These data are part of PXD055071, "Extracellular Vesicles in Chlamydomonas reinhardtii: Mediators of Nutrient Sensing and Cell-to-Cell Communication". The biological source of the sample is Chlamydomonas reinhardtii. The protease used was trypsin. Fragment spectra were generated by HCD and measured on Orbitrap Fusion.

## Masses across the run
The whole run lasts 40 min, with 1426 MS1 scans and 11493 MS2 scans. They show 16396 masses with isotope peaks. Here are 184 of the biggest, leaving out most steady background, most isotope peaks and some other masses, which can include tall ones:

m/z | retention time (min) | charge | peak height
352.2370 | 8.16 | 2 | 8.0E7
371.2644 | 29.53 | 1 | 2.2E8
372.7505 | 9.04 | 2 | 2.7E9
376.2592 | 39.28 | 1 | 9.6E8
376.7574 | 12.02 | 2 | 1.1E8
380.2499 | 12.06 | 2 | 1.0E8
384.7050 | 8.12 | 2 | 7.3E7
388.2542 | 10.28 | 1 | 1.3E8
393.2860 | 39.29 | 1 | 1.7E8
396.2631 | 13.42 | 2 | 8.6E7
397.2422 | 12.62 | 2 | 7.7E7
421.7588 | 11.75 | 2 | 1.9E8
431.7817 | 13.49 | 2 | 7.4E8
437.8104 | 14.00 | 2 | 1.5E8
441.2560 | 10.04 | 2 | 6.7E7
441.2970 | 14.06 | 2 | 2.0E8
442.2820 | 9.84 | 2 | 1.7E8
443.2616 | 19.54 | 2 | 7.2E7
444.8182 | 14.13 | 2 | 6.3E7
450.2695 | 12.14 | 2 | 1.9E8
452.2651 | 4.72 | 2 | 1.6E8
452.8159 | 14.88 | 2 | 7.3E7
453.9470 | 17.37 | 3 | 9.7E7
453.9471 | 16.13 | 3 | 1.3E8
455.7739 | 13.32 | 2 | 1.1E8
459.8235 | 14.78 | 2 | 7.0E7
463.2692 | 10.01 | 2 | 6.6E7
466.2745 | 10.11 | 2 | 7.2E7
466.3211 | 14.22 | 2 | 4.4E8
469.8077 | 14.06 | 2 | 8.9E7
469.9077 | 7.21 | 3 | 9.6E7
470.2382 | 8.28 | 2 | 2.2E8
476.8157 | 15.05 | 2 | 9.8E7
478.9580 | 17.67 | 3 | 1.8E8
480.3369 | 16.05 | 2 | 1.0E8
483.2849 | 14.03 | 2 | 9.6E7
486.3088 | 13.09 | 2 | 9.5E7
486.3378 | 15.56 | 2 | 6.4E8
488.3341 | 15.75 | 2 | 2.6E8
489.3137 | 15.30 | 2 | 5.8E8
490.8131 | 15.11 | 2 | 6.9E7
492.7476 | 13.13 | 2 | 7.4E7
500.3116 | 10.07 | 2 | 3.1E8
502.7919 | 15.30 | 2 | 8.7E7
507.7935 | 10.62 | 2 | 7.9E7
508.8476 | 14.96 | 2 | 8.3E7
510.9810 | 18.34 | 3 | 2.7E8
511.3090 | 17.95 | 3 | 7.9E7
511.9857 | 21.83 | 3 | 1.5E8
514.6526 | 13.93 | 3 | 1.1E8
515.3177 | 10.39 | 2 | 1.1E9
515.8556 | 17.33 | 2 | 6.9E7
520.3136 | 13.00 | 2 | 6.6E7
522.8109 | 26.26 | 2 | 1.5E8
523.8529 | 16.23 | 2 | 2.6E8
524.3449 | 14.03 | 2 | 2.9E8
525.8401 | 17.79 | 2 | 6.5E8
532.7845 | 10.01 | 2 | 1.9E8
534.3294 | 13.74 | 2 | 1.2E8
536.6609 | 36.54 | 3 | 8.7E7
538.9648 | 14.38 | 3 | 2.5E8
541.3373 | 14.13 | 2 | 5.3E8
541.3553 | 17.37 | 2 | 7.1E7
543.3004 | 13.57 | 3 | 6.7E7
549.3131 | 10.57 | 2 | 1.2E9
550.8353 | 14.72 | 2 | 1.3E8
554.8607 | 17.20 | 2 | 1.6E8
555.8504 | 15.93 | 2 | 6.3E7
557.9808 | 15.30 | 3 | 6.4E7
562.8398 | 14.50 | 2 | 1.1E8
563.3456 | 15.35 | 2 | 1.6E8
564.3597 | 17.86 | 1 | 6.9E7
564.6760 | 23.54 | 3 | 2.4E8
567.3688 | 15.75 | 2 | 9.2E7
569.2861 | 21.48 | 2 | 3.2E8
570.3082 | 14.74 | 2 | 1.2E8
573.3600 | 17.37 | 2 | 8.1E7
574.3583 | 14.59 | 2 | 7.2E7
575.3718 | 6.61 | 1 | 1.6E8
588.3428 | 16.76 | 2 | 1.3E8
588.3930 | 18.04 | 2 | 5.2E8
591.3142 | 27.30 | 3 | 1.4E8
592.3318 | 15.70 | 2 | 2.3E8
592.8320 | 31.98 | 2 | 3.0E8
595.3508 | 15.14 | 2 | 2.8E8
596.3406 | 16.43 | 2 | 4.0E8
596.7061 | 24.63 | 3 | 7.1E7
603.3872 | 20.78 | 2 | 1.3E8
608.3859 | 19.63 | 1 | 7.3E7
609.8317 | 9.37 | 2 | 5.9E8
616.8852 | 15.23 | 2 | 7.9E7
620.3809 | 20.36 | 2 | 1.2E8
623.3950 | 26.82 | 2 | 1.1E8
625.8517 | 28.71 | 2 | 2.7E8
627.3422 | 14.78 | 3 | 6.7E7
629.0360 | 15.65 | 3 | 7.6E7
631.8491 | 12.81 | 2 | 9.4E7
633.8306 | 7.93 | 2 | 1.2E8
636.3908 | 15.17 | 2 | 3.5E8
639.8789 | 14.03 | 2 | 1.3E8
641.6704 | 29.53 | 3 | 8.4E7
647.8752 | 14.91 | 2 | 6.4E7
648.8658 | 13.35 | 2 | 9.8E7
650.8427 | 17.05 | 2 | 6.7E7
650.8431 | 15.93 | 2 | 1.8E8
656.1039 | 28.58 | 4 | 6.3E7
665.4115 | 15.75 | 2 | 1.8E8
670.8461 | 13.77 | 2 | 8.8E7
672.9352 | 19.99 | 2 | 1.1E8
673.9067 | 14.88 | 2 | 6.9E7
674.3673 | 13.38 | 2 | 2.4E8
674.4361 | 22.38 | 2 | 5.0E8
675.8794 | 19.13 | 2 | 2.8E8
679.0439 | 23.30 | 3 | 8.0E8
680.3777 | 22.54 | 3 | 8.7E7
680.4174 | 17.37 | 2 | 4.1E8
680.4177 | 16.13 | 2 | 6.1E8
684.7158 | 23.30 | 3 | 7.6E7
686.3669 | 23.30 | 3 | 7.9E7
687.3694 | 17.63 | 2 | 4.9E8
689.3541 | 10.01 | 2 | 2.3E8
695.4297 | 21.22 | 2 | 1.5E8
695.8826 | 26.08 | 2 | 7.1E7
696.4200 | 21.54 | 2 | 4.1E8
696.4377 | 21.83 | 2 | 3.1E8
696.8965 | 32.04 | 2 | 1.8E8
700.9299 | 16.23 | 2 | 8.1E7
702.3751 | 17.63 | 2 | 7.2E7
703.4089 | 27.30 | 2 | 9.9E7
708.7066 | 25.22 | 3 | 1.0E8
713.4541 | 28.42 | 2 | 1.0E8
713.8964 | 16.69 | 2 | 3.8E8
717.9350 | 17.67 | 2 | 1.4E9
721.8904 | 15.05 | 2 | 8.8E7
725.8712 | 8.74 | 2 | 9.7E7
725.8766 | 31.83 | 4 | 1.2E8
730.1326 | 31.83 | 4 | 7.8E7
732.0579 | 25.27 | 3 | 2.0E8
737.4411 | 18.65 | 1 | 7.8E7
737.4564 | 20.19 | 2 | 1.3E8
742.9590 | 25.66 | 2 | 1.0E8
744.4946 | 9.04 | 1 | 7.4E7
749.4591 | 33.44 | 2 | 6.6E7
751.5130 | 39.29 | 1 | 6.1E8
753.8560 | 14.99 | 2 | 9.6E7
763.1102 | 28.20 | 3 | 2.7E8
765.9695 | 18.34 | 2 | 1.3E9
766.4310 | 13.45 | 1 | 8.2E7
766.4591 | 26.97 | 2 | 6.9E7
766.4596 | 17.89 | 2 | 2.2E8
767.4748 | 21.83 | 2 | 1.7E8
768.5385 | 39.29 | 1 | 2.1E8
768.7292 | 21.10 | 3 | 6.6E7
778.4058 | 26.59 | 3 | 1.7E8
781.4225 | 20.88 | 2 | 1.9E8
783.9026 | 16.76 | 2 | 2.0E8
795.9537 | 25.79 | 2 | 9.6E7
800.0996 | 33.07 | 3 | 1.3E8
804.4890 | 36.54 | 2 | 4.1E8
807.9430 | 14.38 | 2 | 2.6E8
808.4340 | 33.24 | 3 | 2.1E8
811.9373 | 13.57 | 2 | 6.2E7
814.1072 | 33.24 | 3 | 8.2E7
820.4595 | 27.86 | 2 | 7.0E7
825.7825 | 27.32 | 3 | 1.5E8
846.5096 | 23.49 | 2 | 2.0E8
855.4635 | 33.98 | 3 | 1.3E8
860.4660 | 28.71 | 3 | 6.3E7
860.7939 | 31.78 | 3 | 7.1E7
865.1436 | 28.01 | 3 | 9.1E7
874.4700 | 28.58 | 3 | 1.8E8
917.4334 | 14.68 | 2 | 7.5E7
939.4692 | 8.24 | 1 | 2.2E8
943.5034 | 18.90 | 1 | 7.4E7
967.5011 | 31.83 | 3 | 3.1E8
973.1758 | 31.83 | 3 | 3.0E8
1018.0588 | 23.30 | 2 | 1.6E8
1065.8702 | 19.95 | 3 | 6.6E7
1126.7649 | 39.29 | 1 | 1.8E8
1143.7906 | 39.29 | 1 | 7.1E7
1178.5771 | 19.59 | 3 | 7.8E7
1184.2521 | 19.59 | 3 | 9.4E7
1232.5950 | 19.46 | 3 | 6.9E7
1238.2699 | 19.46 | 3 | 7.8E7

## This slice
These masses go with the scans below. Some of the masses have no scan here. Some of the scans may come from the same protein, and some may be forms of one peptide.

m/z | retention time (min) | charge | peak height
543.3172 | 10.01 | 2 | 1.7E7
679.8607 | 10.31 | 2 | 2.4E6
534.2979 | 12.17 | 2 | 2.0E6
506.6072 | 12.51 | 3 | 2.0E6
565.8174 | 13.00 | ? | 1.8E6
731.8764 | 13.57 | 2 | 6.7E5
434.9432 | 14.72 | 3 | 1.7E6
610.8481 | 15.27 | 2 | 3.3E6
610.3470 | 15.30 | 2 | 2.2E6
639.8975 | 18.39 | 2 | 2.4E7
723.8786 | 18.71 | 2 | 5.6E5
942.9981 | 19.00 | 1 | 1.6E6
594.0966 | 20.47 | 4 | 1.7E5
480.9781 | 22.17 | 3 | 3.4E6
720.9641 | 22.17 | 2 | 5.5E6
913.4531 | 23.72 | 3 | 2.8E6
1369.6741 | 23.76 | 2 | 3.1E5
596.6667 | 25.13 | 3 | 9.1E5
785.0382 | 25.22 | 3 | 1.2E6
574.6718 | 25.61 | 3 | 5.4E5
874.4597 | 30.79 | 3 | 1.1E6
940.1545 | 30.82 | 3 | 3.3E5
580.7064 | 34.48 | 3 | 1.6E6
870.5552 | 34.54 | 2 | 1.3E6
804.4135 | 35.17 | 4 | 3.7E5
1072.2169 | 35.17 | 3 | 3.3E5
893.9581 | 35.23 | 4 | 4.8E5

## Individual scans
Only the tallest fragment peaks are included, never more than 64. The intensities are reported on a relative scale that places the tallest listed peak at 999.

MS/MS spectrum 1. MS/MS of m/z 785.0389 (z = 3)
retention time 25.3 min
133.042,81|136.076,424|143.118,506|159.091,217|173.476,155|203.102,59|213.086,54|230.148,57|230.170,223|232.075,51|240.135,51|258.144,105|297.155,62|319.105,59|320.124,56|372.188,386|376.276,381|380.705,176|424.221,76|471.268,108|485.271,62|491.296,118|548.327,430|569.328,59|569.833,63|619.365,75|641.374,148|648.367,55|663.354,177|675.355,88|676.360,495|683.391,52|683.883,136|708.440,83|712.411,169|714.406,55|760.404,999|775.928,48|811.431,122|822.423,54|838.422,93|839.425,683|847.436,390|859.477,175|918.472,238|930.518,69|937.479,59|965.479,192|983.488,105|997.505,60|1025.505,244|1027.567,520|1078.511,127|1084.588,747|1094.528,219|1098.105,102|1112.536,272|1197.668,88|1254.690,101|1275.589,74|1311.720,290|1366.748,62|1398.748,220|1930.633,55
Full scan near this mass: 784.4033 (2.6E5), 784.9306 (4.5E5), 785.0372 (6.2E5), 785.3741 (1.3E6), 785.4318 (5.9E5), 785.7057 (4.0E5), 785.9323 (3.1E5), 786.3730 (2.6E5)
Best hit: (+229.16)-FNGQYWSYC(+57.02)ASPDGDK(+229.16)
ID confidence: 0.99
Also possible: none found
Source protein: Kringle domain-containing protein (CHLRE_05g240900v5, A0A2K3DT71)
Interpreted peaks:
y1: 376.276
y3: 548.327
y4: 663.354
y5: 760.404
y5^2: 380.705
y6: 847.436
y6^2: 424.221
y7: 918.472
y8: 1078.511
b4: 676.360
b5: 839.425
b6: 1025.505
b7: 1112.536
b8: 1275.589
y5-NH3^2: 372.188
b7-H2O: 1094.528
a4: 648.367
a5: 811.431
a6: 997.505
internal-PD: 213.086
internal-C(+57.02)A: 232.075
internal-C(+57.02)AS: 319.105
imm. C(cam): 133.042
imm. Y: 136.076
imm. W: 159.091
intact tag: 230.170

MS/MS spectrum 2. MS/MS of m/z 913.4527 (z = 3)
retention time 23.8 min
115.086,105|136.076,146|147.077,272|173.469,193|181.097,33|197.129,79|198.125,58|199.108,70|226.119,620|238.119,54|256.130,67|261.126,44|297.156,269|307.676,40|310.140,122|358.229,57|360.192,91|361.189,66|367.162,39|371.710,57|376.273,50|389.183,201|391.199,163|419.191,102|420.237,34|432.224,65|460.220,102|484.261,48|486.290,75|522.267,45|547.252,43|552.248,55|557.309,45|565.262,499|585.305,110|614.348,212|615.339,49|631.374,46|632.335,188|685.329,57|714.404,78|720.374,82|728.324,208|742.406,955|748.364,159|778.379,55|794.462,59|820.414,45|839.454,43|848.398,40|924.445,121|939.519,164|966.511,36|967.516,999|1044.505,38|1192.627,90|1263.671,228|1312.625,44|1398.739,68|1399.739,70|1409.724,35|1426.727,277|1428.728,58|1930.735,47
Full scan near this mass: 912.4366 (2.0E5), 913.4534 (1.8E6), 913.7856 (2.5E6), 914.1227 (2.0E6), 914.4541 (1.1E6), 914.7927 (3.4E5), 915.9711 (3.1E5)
Best hit: (+229.16)-QQQQPQPQAYPQYPVYPTGYQ
ID confidence: 0.99
Also possible: none found
Source protein: Kringle domain-containing protein (CHLRE_05g240900v5, A0A2K3DT71)
Interpreted peaks:
y1: 147.077
y2: 310.140
y3: 367.162
y5: 565.262
y6: 728.324
y8: 924.445
y11: 1312.625
b1: 358.229
b2: 486.290
b3: 614.348
b4: 742.406
b5: 839.454
b6: 967.516
b8: 1192.627
b9: 1263.671
b10: 1426.727
y5-H2O: 547.252
a6: 939.519
a10: 1398.739
internal-PT-H2O: 181.097
internal-PV: 197.129
internal-QP-CO: 198.125
internal-PT: 199.108
internal-QP: 226.119
internal-PTG-H2O: 238.119
internal-PTG: 256.130
internal-YP: 261.126
internal-PQA: 297.156
internal-YPV: 360.192
internal-YPQ: 389.183
internal-YPTG: 419.191
internal-PQAY: 460.220
internal-PQPQA: 522.267
internal-YPQY: 552.248
internal-PQYPV: 585.305
internal-PQPQAY: 685.329
internal-PQYPVY: 748.364
imm. Y: 136.076
a10 M+1: 1399.739

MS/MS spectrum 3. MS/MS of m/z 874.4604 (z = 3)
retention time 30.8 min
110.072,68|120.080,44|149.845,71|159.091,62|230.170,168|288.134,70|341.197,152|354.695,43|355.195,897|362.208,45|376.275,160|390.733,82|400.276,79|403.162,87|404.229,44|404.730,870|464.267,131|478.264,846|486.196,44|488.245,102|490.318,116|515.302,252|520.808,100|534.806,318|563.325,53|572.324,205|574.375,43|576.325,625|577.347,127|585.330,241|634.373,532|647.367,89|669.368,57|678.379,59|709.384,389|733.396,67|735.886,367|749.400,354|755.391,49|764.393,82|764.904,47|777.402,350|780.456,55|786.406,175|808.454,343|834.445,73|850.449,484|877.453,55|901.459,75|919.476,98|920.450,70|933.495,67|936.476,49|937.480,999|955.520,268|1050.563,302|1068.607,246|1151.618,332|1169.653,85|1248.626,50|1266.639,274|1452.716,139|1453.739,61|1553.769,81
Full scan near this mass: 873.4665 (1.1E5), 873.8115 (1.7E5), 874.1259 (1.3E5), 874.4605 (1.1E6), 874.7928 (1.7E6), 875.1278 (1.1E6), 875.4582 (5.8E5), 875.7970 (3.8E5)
Best hit: (+229.16)-AVN(+0.98)GHVFITWDTLSTDGSNK(+229.16)
ID confidence: 0.99
Also possible: none found
Source protein: Kringle domain-containing protein (CHLRE_05g240900v5, A0A2K3DT71)
Interpreted peaks:
y1: 376.275
y2: 490.318
y3: 577.347
y4: 634.373
y5: 749.400
y6: 850.449
y7: 937.480
y8: 1050.563
y9: 1151.618
y10: 1266.639
y11: 1452.716
y12: 1553.769
b2: 400.276
b3: 515.302
b4: 572.324
b5: 709.384
b5^2: 355.195
b6: 808.454
b6^2: 404.730
b7: 955.520
b7^2: 478.264
b8: 1068.607
b8^2: 534.806
b9: 1169.653
b9^2: 585.330
b11^2: 735.886
b12^2: 786.406
y7-H2O: 919.476
y7-NH3: 920.450
y10-H2O: 1248.626
b9-H2O^2: 576.325
b10-H2O^2: 669.368
b11-NH3: 1453.739
b12-H2O^2: 777.402
b14-H2O^2: 877.453
a6: 780.456
internal-TW: 288.134
internal-FIT: 362.208
internal-TWD: 403.162
imm. H: 110.072
imm. F: 120.080
imm. W: 159.091
intact tag: 230.170

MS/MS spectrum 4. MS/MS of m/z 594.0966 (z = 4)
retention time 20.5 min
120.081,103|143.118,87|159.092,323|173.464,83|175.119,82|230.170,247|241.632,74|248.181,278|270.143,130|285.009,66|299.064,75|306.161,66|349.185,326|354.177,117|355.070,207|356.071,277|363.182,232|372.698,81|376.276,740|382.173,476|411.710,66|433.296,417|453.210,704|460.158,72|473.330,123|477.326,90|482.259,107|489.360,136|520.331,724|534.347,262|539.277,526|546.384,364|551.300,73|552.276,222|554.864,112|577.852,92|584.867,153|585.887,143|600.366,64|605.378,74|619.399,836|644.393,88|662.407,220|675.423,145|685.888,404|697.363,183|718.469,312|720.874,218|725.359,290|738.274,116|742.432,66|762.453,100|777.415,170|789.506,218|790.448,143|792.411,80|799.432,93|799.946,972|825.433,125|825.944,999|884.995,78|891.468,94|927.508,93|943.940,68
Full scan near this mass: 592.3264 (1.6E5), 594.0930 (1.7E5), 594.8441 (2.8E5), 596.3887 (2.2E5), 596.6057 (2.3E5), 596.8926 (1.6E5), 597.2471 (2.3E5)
Best hit: (+229.16)-HK(+229.16)DTTLTDIDIGAGTK(+229.16)
ID confidence: 0.98
Also possible: none found
Source protein: Nucleotide-diphospho-sugar transferase domain-containing protein (CHLRE_14g629000v5, A8IUY7)
Interpreted peaks:
y1: 376.276
y2: 477.326
y3: 534.347
y4: 605.378
y5: 662.407
b6^2: 577.852
b8^2: 685.888
b9^2: 742.432
b10^2: 799.946
b12^2: 884.995
y5-H2O: 644.393
y9-NH3^2: 551.300
intact tag: 230.170

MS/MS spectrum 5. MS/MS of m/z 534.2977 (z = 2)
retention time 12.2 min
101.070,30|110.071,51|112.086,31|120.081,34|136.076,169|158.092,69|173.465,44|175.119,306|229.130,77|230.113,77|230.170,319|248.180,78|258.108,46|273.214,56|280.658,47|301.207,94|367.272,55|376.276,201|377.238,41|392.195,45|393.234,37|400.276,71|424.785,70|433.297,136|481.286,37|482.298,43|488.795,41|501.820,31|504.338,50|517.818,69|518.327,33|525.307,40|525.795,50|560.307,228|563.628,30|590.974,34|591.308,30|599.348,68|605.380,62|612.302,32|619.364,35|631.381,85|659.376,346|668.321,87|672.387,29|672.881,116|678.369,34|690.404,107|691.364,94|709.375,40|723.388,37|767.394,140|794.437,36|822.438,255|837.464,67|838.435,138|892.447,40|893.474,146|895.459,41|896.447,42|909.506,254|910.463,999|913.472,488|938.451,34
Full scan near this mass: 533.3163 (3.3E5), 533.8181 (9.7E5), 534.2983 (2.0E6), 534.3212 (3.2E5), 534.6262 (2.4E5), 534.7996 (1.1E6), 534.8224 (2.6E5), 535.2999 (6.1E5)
Best hit: (+229.16)-AVC(+57.02)VYAR
ID confidence: 0.98
Also possible: none found
Source protein: Peptidase M20 dimerisation domain-containing protein (CHLRE_12g508500v5, A8IKB4)
Interpreted peaks:
y1: 175.119
y5: 668.321
y6: 767.394
b1: 301.207
b2: 400.276
b3: 560.307
b4: 659.376
b5: 822.438
b6: 893.474
y1-NH3: 158.092
y2-NH3: 229.130
y3-NH3: 392.195
a1: 273.214
a4: 631.381
imm. R-NH3: 112.086
imm. Y: 136.076
intact tag: 230.170

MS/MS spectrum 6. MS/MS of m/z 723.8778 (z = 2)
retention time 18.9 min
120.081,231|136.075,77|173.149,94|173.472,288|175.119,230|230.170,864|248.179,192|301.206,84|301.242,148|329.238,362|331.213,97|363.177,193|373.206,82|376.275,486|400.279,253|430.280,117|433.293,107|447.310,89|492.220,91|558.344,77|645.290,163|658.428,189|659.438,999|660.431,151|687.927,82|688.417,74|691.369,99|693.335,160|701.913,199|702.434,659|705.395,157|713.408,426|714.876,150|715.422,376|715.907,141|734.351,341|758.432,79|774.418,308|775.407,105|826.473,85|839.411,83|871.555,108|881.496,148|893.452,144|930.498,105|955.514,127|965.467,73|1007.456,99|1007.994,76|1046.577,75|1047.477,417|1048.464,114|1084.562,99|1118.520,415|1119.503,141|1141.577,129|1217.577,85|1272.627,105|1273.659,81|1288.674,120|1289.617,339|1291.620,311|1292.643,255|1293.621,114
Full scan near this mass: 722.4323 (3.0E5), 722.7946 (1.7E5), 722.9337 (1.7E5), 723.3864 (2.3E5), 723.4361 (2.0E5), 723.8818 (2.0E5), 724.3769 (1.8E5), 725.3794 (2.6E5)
Best hit: (+229.16)-VAPTDIEEGMR
ID confidence: 0.99
Also possible: none found
Source protein: AAA+ ATPase domain-containing protein (CHLRE_14g625400v5, A8IV67)
Interpreted peaks:
y1: 175.119
y3: 363.177
y4: 492.220
y6: 734.351
y9: 1047.477
y10: 1118.520
b1: 329.238
b2: 400.279
b5: 713.408
b6: 826.473
b7: 955.514
b8: 1084.562
b9: 1141.577
b10: 1272.627
a1: 301.242
precursor-H2O^2: 714.876
intact tag: 230.170

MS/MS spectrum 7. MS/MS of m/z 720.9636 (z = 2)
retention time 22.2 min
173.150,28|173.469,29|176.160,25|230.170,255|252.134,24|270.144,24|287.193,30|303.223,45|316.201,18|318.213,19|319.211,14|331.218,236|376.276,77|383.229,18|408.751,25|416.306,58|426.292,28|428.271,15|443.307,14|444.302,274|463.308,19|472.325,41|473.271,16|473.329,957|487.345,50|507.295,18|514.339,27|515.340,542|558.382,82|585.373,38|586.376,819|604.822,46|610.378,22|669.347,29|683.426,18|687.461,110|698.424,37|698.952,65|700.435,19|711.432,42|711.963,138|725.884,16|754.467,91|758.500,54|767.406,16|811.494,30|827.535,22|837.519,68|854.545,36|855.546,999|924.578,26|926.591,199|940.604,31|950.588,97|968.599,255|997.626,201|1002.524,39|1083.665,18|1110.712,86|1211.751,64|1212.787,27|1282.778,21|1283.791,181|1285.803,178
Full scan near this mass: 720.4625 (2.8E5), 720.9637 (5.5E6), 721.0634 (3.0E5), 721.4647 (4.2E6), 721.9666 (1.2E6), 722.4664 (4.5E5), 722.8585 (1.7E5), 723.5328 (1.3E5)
Best hit: (+229.16)-TIAAPATLPK(+229.16)
ID confidence: 0.99
Also possible: none found
Source protein: Kringle domain-containing protein (CHLRE_05g240900v5, A0A2K3DT71)
Interpreted peaks:
y1: 376.276
y2: 473.329
y4: 687.461
y5: 758.500
y6: 855.546
y7: 926.591
y8: 997.626
y9: 1110.712
b1: 331.218
b2: 444.302
b3: 515.340
b4: 586.376
b5: 683.426
b6: 754.467
b8: 968.599
b2-H2O: 426.292
b8-H2O: 950.588
a1: 303.223
a2: 416.306
a3: 487.345
a4: 558.382
a8: 940.604
precursor-H2O^2: 711.963
internal-PAT-H2O: 252.134
internal-PAT: 270.144
internal-PATL: 383.229
intact tag: 230.170

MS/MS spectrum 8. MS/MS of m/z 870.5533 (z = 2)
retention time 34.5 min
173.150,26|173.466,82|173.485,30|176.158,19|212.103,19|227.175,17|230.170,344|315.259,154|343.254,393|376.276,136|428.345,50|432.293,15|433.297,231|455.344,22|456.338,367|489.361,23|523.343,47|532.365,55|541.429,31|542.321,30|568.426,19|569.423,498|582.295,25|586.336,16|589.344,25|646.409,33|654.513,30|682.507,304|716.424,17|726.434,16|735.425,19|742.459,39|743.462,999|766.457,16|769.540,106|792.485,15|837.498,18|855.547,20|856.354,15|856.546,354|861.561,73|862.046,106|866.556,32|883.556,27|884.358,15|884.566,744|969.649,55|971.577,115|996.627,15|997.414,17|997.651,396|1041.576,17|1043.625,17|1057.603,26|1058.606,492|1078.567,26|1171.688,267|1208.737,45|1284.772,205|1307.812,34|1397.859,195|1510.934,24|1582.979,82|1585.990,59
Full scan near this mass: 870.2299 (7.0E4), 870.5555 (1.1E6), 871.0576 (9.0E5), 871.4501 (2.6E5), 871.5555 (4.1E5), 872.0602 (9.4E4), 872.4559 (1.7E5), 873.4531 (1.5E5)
Best hit: (+229.16)-IILISDIPNVGK(+229.16)
ID confidence: 0.99
Also possible: none found
Source protein: Large ribosomal subunit protein bL9c (CHLRE_12g556050v5, A0A2K3D5T7)
Interpreted peaks:
y1: 376.276
y2: 433.297
y3: 532.365
y4: 646.409
y5: 743.462
y6: 856.546
y7: 971.577
y8: 1058.606
y9: 1171.688
y10: 1284.772
y11: 1397.859
b1: 343.254
b2: 456.338
b3: 569.423
b4: 682.507
b5: 769.540
b6: 884.566
b7: 997.651
b9: 1208.737
b10: 1307.812
y5-NH3: 726.434
y8-NH3: 1041.576
b6-H2O: 866.556
a1: 315.259
a2: 428.345
a3: 541.429
a4: 654.513
a7: 969.649
precursor-NH3^2: 862.046
internal-PN: 212.103
internal-IL: 227.175
intact tag: 230.170

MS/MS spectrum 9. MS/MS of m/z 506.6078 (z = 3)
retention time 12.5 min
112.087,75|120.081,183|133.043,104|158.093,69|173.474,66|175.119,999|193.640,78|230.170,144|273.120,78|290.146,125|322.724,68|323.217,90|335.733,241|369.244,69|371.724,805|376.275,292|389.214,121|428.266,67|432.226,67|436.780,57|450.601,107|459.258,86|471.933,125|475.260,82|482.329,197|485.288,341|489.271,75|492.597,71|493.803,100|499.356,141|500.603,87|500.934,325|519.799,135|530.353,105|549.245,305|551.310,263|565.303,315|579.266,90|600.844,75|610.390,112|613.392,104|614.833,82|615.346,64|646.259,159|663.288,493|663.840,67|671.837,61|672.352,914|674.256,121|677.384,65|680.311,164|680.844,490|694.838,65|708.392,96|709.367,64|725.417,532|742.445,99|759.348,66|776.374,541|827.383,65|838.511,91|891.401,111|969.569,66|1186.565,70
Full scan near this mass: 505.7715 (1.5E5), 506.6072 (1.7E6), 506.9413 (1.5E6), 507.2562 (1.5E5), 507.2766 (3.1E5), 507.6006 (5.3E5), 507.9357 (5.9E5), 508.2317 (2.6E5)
Best hit: (+229.16)-RLQDLNC(+57.02)VDR
ID confidence: 0.99
Also possible: none found
Source protein: SRCR domain-containing protein (CHLRE_06g296300v5, A0A2K3DQM2)
Interpreted peaks:
y1: 175.119
y2: 290.146
y3: 389.214
y4: 549.245
y5: 663.288
y6: 776.374
y7: 891.401
b1^2: 193.640
b2: 499.356
b4: 742.445
b4^2: 371.724
b5^2: 428.266
b6: 969.569
b6^2: 485.288
b7^2: 565.303
b8^2: 614.833
b9^2: 672.352
y1-NH3: 158.093
y2-NH3: 273.120
y5-NH3: 646.259
y6-NH3: 759.348
b2-NH3: 482.329
b3-NH3: 610.390
b4-NH3: 725.417
b9-NH3^2: 663.840
precursor-H2O^3: 500.603
precursor-NH3^3: 500.934
imm. R-NH3: 112.087
imm. C(cam): 133.043
intact tag: 230.170

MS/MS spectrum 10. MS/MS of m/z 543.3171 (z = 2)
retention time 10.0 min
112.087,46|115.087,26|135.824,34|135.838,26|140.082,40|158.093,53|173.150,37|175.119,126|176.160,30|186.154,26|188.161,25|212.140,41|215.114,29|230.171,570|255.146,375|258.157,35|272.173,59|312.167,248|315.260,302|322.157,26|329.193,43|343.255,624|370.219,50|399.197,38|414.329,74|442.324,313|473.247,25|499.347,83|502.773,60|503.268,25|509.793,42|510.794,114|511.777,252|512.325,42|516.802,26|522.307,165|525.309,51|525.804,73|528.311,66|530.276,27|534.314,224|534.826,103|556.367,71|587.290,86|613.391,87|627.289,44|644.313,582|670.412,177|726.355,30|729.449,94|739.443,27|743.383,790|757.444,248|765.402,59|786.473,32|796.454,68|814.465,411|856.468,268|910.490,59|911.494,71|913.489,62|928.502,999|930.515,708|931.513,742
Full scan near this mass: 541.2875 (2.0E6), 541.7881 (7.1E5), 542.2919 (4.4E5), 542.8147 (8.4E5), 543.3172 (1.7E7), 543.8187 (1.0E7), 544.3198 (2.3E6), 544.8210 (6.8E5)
Best hit: (+229.16)-LVGGGGSGPR
ID confidence: 0.99
Also possible: none found
Source protein: SRCR domain-containing protein (CHLRE_10g458850v5, A0A2K3DBQ4)
Interpreted peaks:
y1: 175.119
y2: 272.173
y3: 329.193
y5: 473.247
y6: 530.276
y7: 587.290
y8: 644.313
y9: 743.383
b1: 343.255
b2: 442.324
b3: 499.347
b4: 556.367
b5: 613.391
b6: 670.412
b7: 757.444
b8: 814.465
y1-NH3: 158.093
y2-NH3: 255.146
y3-NH3: 312.167
y4-NH3: 399.197
y8-NH3: 627.289
y9-NH3: 726.355
b8-H2O: 796.454
a1: 315.260
a2: 414.329
a7: 729.449
a8: 786.473
precursor-H2O^2: 534.314
imm. R-NH3: 112.087
intact tag: 230.171

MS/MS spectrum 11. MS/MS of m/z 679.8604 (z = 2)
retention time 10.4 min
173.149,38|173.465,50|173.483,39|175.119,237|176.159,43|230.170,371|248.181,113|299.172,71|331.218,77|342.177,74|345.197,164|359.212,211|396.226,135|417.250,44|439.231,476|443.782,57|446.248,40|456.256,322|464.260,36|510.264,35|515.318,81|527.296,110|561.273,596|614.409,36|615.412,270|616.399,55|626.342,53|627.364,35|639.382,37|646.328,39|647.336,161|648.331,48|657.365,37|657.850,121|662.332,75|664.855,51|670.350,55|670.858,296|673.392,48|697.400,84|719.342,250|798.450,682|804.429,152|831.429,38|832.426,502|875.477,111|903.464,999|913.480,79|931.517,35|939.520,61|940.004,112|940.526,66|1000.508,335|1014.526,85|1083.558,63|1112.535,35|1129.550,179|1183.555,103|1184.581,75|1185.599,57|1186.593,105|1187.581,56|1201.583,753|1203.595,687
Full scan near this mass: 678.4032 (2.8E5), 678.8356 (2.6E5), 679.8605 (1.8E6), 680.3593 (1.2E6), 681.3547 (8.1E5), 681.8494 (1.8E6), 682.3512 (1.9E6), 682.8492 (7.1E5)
Best hit: (+229.16)-ESDTGLAPPSR
ID confidence: 0.99
Also possible: none found
Source protein: AAA+ ATPase domain-containing protein (CHLRE_14g625400v5, A8IV67)
Interpreted peaks:
y1: 175.119
y4: 456.256
y5: 527.296
y7: 697.400
y8: 798.450
y9: 913.480
b1: 359.212
b2: 446.248
b3: 561.273
b4: 662.332
b5: 719.342
b6: 832.426
b7: 903.464
b8: 1000.508
y3-NH3: 342.177
y4-NH3: 439.231
y5-NH3: 510.264
a1: 331.218
a6: 804.429
precursor-H2O^2: 670.858
intact tag: 230.170

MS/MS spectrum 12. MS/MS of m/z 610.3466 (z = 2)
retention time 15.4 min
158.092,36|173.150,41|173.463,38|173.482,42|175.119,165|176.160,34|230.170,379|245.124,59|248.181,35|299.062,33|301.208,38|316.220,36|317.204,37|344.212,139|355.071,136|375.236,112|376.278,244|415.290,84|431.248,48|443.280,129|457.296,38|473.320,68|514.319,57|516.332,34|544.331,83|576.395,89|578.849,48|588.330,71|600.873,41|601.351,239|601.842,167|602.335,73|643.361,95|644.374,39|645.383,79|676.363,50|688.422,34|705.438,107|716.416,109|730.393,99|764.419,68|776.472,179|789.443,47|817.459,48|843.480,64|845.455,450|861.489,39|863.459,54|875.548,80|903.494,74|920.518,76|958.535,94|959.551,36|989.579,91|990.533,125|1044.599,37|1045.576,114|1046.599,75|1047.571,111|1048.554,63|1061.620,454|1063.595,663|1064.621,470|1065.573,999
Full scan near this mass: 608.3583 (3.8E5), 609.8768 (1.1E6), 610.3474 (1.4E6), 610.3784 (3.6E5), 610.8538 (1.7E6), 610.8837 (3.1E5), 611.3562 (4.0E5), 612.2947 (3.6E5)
Best hit: (+229.16)-SNLTAELSR
ID confidence: 0.99
Also possible: none found
Source protein: Kringle domain-containing protein (CHLRE_05g240900v5, A0A2K3DT71)
Interpreted peaks:
y1: 175.119
y3: 375.236
y6: 676.363
y7: 789.443
y8: 903.494
b1: 317.204
b2: 431.248
b3: 544.331
b4: 645.383
b5: 716.416
b6: 845.455
b7: 958.535
b8: 1045.576
y1-NH3: 158.092
y2-NH3: 245.124
a3: 516.332
a5: 688.422
a6: 817.459
intact tag: 230.170

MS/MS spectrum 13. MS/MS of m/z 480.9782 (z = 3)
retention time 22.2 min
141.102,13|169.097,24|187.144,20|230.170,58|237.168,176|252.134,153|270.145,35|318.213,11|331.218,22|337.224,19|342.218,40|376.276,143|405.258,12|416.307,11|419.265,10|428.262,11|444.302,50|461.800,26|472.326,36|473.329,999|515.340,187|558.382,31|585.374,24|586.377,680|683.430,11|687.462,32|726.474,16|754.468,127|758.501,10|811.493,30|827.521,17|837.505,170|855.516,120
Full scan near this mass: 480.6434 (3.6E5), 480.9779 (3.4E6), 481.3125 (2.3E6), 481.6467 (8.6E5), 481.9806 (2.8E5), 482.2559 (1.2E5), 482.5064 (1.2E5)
Same neutral mass as scan 7, in a different charge state and at about the same time. Recurring here: scan 7's b3, b4, b5, b6, y1, y2, y4 and y5.
Best hit: (+229.16)-TIAAPATLPK(+229.16)
ID confidence: 0.99
Also possible: none found
Source protein: Kringle domain-containing protein (CHLRE_05g240900v5, A0A2K3DT71)
Interpreted peaks:
y1: 376.276
y2: 473.329
y2^2: 237.168
y4: 687.462
y5: 758.501
b1: 331.218
b2: 444.302
b3: 515.340
b4: 586.377
b5: 683.430
b6: 754.468
b7: 855.516
b7-H2O: 837.505
a2: 416.307
a4: 558.382
a6: 726.474
a7: 827.521
internal-AP-CO: 141.102
internal-AP: 169.097
internal-PAT-H2O: 252.134
internal-PAT: 270.145
intact tag: 230.170

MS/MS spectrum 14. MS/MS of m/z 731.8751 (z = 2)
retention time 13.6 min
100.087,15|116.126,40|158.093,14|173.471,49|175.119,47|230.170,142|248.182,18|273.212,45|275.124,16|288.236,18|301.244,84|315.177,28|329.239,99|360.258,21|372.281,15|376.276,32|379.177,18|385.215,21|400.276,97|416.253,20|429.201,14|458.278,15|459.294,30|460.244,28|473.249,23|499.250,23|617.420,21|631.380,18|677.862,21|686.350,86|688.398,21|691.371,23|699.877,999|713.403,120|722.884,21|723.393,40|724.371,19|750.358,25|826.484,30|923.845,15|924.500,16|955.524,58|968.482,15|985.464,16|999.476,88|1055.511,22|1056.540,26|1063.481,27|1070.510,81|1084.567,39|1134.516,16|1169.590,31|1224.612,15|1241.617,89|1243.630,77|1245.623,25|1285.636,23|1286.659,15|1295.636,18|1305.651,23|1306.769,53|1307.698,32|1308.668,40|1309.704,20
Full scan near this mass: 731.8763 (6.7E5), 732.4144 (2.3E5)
Against scan 6, the neutral mass is about 15.99 Da heavier. Shared peaks include that scan's b1, b2, b5, b6, b7, b8 and y1. Moved by the same mass: scan 6's y3 to 379.177, y6 to 750.358, y9 to 1063.481, y10 to 1134.516.
Best hit: (+229.16)-VAPTDIEEGM(+15.99)R
ID confidence: 0.99
Also possible: none found
Source protein: AAA+ ATPase domain-containing protein (CHLRE_14g625400v5, A8IV67)
Interpreted peaks:
y1: 175.119
y3: 379.177
y6: 750.358
y9: 1063.481
y10: 1134.516
b1: 329.239
b2: 400.276
b5: 713.403
b6: 826.484
b7: 955.524
b8: 1084.567
y1-NH3: 158.093
y3-CH4SO: 315.177
y6-CH4SO: 686.350
y9-CH4SO: 999.476
y10-CH4SO: 1070.510
a1: 301.244
a2: 372.281
precursor-CH4SO^2: 699.877
internal-IEEG: 429.201
intact tag: 230.170

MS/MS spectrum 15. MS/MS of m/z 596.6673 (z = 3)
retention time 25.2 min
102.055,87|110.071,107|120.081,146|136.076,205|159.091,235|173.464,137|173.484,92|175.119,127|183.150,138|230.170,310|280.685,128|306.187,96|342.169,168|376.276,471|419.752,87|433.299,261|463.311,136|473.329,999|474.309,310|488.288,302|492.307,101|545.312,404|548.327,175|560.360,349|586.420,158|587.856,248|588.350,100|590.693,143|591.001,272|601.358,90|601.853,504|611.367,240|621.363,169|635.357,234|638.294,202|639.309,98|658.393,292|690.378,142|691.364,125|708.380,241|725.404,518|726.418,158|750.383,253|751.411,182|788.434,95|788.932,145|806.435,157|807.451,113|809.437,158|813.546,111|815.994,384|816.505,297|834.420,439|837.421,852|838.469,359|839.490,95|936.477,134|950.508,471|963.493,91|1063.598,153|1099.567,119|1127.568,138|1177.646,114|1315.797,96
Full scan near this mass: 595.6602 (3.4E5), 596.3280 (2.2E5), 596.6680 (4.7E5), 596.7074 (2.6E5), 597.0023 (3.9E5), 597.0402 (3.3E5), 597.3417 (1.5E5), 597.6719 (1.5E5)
Best hit: (+229.16)-YVESEILNHSVLR
ID confidence: 0.99
Also possible: none found
Source protein: Protein kinase domain-containing protein (CHLRE_11g481000v5, A0A2K3D8P8)
Interpreted peaks:
y1: 175.119
y4: 474.309
y5: 611.367
y5^2: 306.187
y6: 725.404
y7^2: 419.752
b2: 492.307
b4: 708.380
b5: 837.421
b6: 950.508
b7: 1063.598
b8: 1177.646
b12^2: 807.451
b4-H2O: 690.378
a5: 809.437
precursor-NH3^3: 591.001
imm. E: 102.055
imm. H: 110.071
imm. Y: 136.076
intact tag: 230.170

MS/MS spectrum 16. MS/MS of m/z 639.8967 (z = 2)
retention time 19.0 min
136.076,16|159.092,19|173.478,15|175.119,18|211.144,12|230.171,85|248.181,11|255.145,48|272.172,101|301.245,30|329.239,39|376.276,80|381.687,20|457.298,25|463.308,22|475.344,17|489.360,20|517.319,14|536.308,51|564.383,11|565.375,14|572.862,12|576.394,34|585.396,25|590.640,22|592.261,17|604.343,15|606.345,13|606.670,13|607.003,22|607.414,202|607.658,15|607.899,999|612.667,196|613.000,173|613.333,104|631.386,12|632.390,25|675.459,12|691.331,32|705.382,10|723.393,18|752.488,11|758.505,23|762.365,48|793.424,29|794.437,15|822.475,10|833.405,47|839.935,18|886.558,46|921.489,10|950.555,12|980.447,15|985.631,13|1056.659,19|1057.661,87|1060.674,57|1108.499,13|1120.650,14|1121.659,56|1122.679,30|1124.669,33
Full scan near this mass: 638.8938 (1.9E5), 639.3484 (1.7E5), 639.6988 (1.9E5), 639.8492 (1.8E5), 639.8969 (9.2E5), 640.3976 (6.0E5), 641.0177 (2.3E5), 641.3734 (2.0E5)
Best hit: (+229.16)-VQM(+15.99)VLSK(+229.16)
ID confidence: 0.90
Also possible: none found
Source protein: Uncharacterized protein (CHLRE_08g359750v5, A8JGF8)
Interpreted peaks:
y1: 376.276
y2: 463.308
y3: 576.394
y4: 675.459
y6: 950.555
b1: 329.239
b2: 457.298
y6-CH4SO: 886.558
b5-CH4SO: 752.488
a1: 301.245
precursor-CH4SO^2: 607.899
precursor-NH3^2: 631.386
intact tag: 230.171

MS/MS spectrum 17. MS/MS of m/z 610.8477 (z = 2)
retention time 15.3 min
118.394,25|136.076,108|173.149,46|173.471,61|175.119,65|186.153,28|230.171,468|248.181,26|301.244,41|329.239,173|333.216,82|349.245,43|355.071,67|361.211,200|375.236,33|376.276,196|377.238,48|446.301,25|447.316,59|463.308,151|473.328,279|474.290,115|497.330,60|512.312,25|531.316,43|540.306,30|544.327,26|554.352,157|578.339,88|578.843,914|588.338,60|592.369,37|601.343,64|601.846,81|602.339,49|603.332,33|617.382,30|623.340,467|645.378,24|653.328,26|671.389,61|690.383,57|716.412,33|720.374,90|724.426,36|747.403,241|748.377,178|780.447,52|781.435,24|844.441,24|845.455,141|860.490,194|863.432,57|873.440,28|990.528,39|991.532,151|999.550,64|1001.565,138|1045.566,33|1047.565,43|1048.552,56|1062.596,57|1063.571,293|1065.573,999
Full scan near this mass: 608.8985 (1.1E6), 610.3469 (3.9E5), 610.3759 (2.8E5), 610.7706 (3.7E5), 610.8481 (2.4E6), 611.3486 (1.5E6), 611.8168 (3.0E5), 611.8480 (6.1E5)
Best hit: (+229.16)-SNLTAELSR selected as M+1
ID confidence: 0.45
Also possible: none found
Source protein: Kringle domain-containing protein (CHLRE_05g240900v5, A0A2K3DT71), if the peptide is right
Interpreted peaks:
y1: 175.119
y3: 375.236
b3: 544.327
b4: 645.378
b5: 716.412
b6: 845.455
b8: 1045.566
a4: 617.382
precursor-H2O^2: 601.343
intact tag: 230.171
precursor-H2O^2 M+1: 601.846

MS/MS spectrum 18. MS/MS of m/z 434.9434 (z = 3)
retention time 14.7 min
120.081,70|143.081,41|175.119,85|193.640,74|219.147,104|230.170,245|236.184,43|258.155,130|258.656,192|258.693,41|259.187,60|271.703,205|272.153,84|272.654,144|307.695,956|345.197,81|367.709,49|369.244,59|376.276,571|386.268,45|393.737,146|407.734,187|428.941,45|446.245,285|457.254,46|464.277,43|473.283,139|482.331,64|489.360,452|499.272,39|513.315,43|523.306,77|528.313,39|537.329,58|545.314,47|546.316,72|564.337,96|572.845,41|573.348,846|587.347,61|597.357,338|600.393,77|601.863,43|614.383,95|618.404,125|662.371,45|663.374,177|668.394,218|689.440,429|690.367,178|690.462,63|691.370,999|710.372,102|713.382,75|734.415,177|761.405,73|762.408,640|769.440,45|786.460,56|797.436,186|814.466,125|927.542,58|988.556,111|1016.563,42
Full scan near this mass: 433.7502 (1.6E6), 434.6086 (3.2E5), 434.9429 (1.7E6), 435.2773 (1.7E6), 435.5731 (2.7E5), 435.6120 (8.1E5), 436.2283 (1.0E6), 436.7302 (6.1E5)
Best hit: (+229.16)-RLDAELK(+229.16)
ID confidence: 0.98
Also possible: none found
Source protein: Uncharacterized protein (CHLRE_08g359750v5, A8JGF8)
Interpreted peaks:
y1: 376.276
y2: 489.360
y3: 618.404
y4: 689.440
b1: 386.268
b1^2: 193.640
b3: 614.383
b3^2: 307.695
b5: 814.466
b5^2: 407.734
b6: 927.542
b6^2: 464.277
y3-H2O: 600.393
y5-H2O: 786.460
b2-NH3: 482.331
b3-NH3: 597.357
b4-NH3: 668.394
b5-NH3: 797.436
precursor-H2O^3: 428.941
intact tag: 230.170

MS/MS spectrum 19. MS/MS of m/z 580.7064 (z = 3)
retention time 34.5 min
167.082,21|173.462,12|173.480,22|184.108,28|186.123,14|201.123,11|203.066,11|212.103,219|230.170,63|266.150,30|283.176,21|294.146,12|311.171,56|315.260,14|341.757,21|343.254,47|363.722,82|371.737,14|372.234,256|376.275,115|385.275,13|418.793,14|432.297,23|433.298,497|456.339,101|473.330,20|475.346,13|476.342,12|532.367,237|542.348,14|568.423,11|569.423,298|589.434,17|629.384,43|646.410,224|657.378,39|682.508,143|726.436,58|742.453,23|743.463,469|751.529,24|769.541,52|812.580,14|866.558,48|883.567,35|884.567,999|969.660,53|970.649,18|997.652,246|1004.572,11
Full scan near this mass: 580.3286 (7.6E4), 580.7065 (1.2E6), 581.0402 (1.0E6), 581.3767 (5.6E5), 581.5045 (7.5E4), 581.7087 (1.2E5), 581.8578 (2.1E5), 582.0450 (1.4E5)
The same neutral mass as scan 8, at another charge and at about the same time. Shared peaks include scan 8's b5, b6, b7, y1, y2, y3, y4 and y5.
Best hit: (+229.16)-IILISDIPNVGK(+229.16)
ID confidence: 0.99
Also possible: none found
Source protein: Large ribosomal subunit protein bL9c (CHLRE_12g556050v5, A0A2K3D5T7)
Interpreted peaks:
y1: 376.275
y2: 433.298
y3: 532.367
y4: 646.410
y5: 743.463
y5^2: 372.234
b1: 343.254
b2: 456.339
b3: 569.423
b4: 682.508
b5: 769.541
b6: 884.567
b7: 997.652
y4-NH3: 629.384
y5-NH3: 726.436
y5-NH3^2: 363.722
b5-H2O: 751.529
b6-H2O: 866.558
a1: 315.260
a7: 969.660
internal-PN-CO: 184.108
internal-IS: 201.123
internal-SD: 203.066
internal-PN: 212.103
internal-PNV: 311.171
intact tag: 230.170

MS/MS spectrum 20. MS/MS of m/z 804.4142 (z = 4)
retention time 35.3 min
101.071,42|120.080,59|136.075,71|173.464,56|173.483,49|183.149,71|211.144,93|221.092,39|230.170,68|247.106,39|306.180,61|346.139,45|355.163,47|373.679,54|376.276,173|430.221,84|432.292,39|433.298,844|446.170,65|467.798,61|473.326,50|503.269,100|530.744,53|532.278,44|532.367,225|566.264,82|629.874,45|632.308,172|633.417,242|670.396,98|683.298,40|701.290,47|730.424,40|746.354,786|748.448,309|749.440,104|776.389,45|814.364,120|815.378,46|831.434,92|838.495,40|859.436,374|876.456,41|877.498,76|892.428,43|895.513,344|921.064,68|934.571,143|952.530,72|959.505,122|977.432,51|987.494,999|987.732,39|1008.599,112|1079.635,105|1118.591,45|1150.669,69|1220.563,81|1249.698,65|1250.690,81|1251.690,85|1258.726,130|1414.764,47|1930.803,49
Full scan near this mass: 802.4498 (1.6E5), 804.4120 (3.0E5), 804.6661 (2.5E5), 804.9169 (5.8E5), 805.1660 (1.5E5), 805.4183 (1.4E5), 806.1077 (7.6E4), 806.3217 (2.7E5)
Best hit: (+229.16)-EGSENLQPTC(+57.02)SPSALYTAALFDTVGK(+229.16)
ID confidence: 0.99
Also possible: none found
Source protein: Uncharacterized protein (CHLRE_03g205473v5, A0A2K3DZT0)
Interpreted peaks:
y1: 376.276
y2: 433.298
y3: 532.367
y4: 633.417
y5: 748.448
y6: 895.513
y7: 1008.599
y8: 1079.635
y9: 1150.669
y11: 1414.764
b3: 503.269
b4: 632.308
b5: 746.354
b6: 859.436
b7: 987.494
y5-H2O: 730.424
y6-H2O: 877.498
a7: 959.505
internal-PTC(+57.02)S: 446.170
internal-PSALY: 532.278
imm. Q: 101.071
imm. F: 120.080
imm. Y: 136.075
intact tag: 230.170

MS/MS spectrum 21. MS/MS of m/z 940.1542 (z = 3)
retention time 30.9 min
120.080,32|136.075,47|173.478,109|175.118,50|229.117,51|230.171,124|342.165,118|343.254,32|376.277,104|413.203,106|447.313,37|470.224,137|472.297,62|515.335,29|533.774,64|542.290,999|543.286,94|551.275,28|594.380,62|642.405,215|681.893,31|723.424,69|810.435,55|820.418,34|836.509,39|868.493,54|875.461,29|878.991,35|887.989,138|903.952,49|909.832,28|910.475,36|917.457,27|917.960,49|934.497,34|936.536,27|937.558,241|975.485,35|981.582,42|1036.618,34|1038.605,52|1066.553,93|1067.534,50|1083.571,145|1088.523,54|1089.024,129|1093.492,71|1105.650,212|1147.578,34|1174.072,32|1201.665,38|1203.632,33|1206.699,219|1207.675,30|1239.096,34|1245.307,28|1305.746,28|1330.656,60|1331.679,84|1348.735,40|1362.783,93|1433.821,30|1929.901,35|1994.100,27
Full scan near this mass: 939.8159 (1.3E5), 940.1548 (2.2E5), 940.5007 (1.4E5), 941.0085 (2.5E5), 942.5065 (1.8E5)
Best hit: (+229.16)-LEAVPELGYFPSSDPPRGEVC(+57.02)IR selected as M+1
ID confidence: 0.90
Also possible: none found
Source protein: Long-chain-fatty-acid--CoA ligase (CHLRE_03g182050v5, A8JH58)
Interpreted peaks:
y1: 175.118
y9: 1083.571
y9^2: 542.290
y17^2: 975.485
y19^2: 1088.523
b1: 343.254
b2: 472.297
b4: 642.405
b6: 868.493
b7: 981.582
b8: 1038.605
b9: 1201.665
b10: 1348.735
y9-NH3: 1066.553
y9-NH3^2: 533.774
a3: 515.335
imm. F: 120.080
imm. Y: 136.075
intact tag: 230.171
y19^2 M+1: 1089.024

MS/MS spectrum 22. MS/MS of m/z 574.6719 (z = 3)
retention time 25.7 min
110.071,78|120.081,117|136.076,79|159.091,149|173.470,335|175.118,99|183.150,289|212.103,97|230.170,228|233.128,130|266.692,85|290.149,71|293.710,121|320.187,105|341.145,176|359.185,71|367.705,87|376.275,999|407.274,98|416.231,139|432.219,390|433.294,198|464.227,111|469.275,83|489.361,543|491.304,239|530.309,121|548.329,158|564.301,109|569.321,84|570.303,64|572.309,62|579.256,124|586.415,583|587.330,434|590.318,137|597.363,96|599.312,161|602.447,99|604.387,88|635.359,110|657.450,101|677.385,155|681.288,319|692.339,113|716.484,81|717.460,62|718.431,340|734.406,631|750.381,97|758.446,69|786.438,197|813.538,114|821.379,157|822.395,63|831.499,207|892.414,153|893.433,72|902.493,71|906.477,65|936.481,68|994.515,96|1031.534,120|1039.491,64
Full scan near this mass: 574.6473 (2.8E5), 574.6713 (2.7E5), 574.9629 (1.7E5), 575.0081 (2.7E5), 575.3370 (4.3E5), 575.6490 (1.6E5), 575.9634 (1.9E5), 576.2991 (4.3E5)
Best hit: (+229.16)-NYGLGPYAAPIK(+229.16)
ID confidence: 0.99
Also possible: none found
Source protein: AAA+ ATPase domain-containing protein (CHLRE_14g625400v5, A8IV67)
Interpreted peaks:
y1: 376.275
y2: 489.361
y3: 586.415
y3^2: 293.710
y4: 657.450
b3: 564.301
b4: 677.385
b5: 734.406
b7: 994.515
imm. Y: 136.076
intact tag: 230.170

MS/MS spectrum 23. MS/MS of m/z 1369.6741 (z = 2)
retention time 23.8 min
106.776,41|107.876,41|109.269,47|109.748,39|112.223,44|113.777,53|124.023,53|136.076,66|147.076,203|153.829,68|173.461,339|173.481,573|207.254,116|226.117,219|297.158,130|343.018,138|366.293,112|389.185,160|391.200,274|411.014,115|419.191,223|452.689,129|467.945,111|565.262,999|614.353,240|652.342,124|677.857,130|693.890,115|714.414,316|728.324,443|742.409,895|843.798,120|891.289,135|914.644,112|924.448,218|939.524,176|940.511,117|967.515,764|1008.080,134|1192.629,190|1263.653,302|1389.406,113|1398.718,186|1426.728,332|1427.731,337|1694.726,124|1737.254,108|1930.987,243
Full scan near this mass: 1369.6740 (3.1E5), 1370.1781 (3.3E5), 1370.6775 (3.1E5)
The same neutral mass as scan 2, at another charge and at about the same time. The peaks in common include that scan's b6, b8, b9, b10, y1, y5, y6 and y8.
Best hit: (+229.16)-QQQQPQPQAYPQYPVYPTGYQ
ID confidence: 0.99
Also possible: none found
Source protein: Kringle domain-containing protein (CHLRE_05g240900v5, A0A2K3DT71)
Interpreted peaks:
y1: 147.076
y5: 565.262
y6: 728.324
y8: 924.448
b4: 742.409
b6: 967.515
b8: 1192.629
b9: 1263.653
b10: 1426.728
a4: 714.414
a6: 939.524
internal-QP: 226.117
internal-PQA: 297.158
internal-YPTG: 419.191
imm. Y: 136.076
b10 M+1: 1427.731

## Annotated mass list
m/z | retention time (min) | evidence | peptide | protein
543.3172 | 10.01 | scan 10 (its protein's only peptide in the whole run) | (+229.16)-LVGGGGSGPR | SRCR domain-containing protein (A0A2K3DBQ4) (rests on one peptide)
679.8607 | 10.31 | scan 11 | (+229.16)-ESDTGLAPPSR | AAA+ ATPase domain-containing protein (A8IV67)
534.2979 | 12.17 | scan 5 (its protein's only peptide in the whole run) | (+229.16)-AVC(+57.02)VYAR | Peptidase M20 dimerisation domain-containing protein (A8IKB4) (rests on one peptide)
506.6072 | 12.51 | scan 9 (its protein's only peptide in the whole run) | (+229.16)-RLQDLNC(+57.02)VDR | SRCR domain-containing protein (A0A2K3DQM2) (rests on one peptide)
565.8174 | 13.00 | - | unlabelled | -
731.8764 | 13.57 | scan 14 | (+229.16)-VAPTDIEEGM(+15.99)R | AAA+ ATPase domain-containing protein (A8IV67)
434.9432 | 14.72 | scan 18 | (+229.16)-RLDAELK(+229.16) | Uncharacterized protein (A8JGF8)
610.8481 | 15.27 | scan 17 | (+229.16)-SNLTAELSR selected as M+1 (only a guess) | Kringle domain-containing protein (A0A2K3DT71), if the peptide is right
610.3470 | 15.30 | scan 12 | (+229.16)-SNLTAELSR | Kringle domain-containing protein (A0A2K3DT71)
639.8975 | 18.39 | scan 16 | (+229.16)-VQM(+15.99)VLSK(+229.16) | Uncharacterized protein (A8JGF8)
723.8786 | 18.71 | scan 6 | (+229.16)-VAPTDIEEGMR | AAA+ ATPase domain-containing protein (A8IV67)
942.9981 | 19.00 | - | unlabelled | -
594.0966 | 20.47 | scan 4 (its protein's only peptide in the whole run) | (+229.16)-HK(+229.16)DTTLTDIDIGAGTK(+229.16) | Nucleotide-diphospho-sugar transferase domain-containing protein (A8IUY7) (rests on one peptide)
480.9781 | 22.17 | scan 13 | (+229.16)-TIAAPATLPK(+229.16) | Kringle domain-containing protein (A0A2K3DT71)
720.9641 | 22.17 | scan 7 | (+229.16)-TIAAPATLPK(+229.16) | Kringle domain-containing protein (A0A2K3DT71)
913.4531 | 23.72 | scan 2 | (+229.16)-QQQQPQPQAYPQYPVYPTGYQ | Kringle domain-containing protein (A0A2K3DT71)
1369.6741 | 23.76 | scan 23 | (+229.16)-QQQQPQPQAYPQYPVYPTGYQ | Kringle domain-containing protein (A0A2K3DT71)
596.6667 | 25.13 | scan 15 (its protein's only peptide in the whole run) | (+229.16)-YVESEILNHSVLR | Protein kinase domain-containing protein (A0A2K3D8P8) (rests on one peptide)
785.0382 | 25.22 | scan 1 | (+229.16)-FNGQYWSYC(+57.02)ASPDGDK(+229.16) | Kringle domain-containing protein (A0A2K3DT71)
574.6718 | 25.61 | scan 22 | (+229.16)-NYGLGPYAAPIK(+229.16) | AAA+ ATPase domain-containing protein (A8IV67)
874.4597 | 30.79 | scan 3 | (+229.16)-AVN(+0.98)GHVFITWDTLSTDGSNK(+229.16) | Kringle domain-containing protein (A0A2K3DT71)
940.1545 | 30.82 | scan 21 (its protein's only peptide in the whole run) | (+229.16)-LEAVPELGYFPSSDPPRGEVC(+57.02)IR selected as M+1 | Long-chain-fatty-acid--CoA ligase (A8JH58) (rests on one peptide)
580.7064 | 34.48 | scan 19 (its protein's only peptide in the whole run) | (+229.16)-IILISDIPNVGK(+229.16) | Large ribosomal subunit protein bL9c (A0A2K3D5T7) (rests on one peptide)
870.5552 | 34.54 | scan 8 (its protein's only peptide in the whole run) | (+229.16)-IILISDIPNVGK(+229.16) | Large ribosomal subunit protein bL9c (A0A2K3D5T7) (rests on one peptide)
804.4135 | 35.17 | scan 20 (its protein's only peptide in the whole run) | (+229.16)-EGSENLQPTC(+57.02)SPSALYTAALFDTVGK(+229.16) | Uncharacterized protein (A0A2K3DZT0) (rests on one peptide)
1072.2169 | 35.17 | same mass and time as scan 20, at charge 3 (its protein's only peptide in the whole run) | (+229.16)-EGSENLQPTC(+57.02)SPSALYTAALFDTVGK(+229.16) | Uncharacterized protein (A0A2K3DZT0) (rests on one peptide)
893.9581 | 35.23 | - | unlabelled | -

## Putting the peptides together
- Scans 1, 2, 3, 7, 12, 13 and 23: 5 peptides of Kringle domain-containing protein (CHLRE_05g240900v5, A0A2K3DT71). These scans cover residues 387-396, 527-546, 838-853, 968-976 and 1190-1210 of its 1210 residues. Scan 17 may belong here too.
- Scans 6, 11, 14 and 22: 3 peptides of AAA+ ATPase domain-containing protein (CHLRE_14g625400v5, A8IV67). These scans cover residues 29-40, 61-71 and 123-133 of its 427 residues.
- Scans 16 and 18: 2 peptides of Uncharacterized protein (CHLRE_08g359750v5, A8JGF8). These scans cover residues 25-31 and 47-53 of its 190 residues.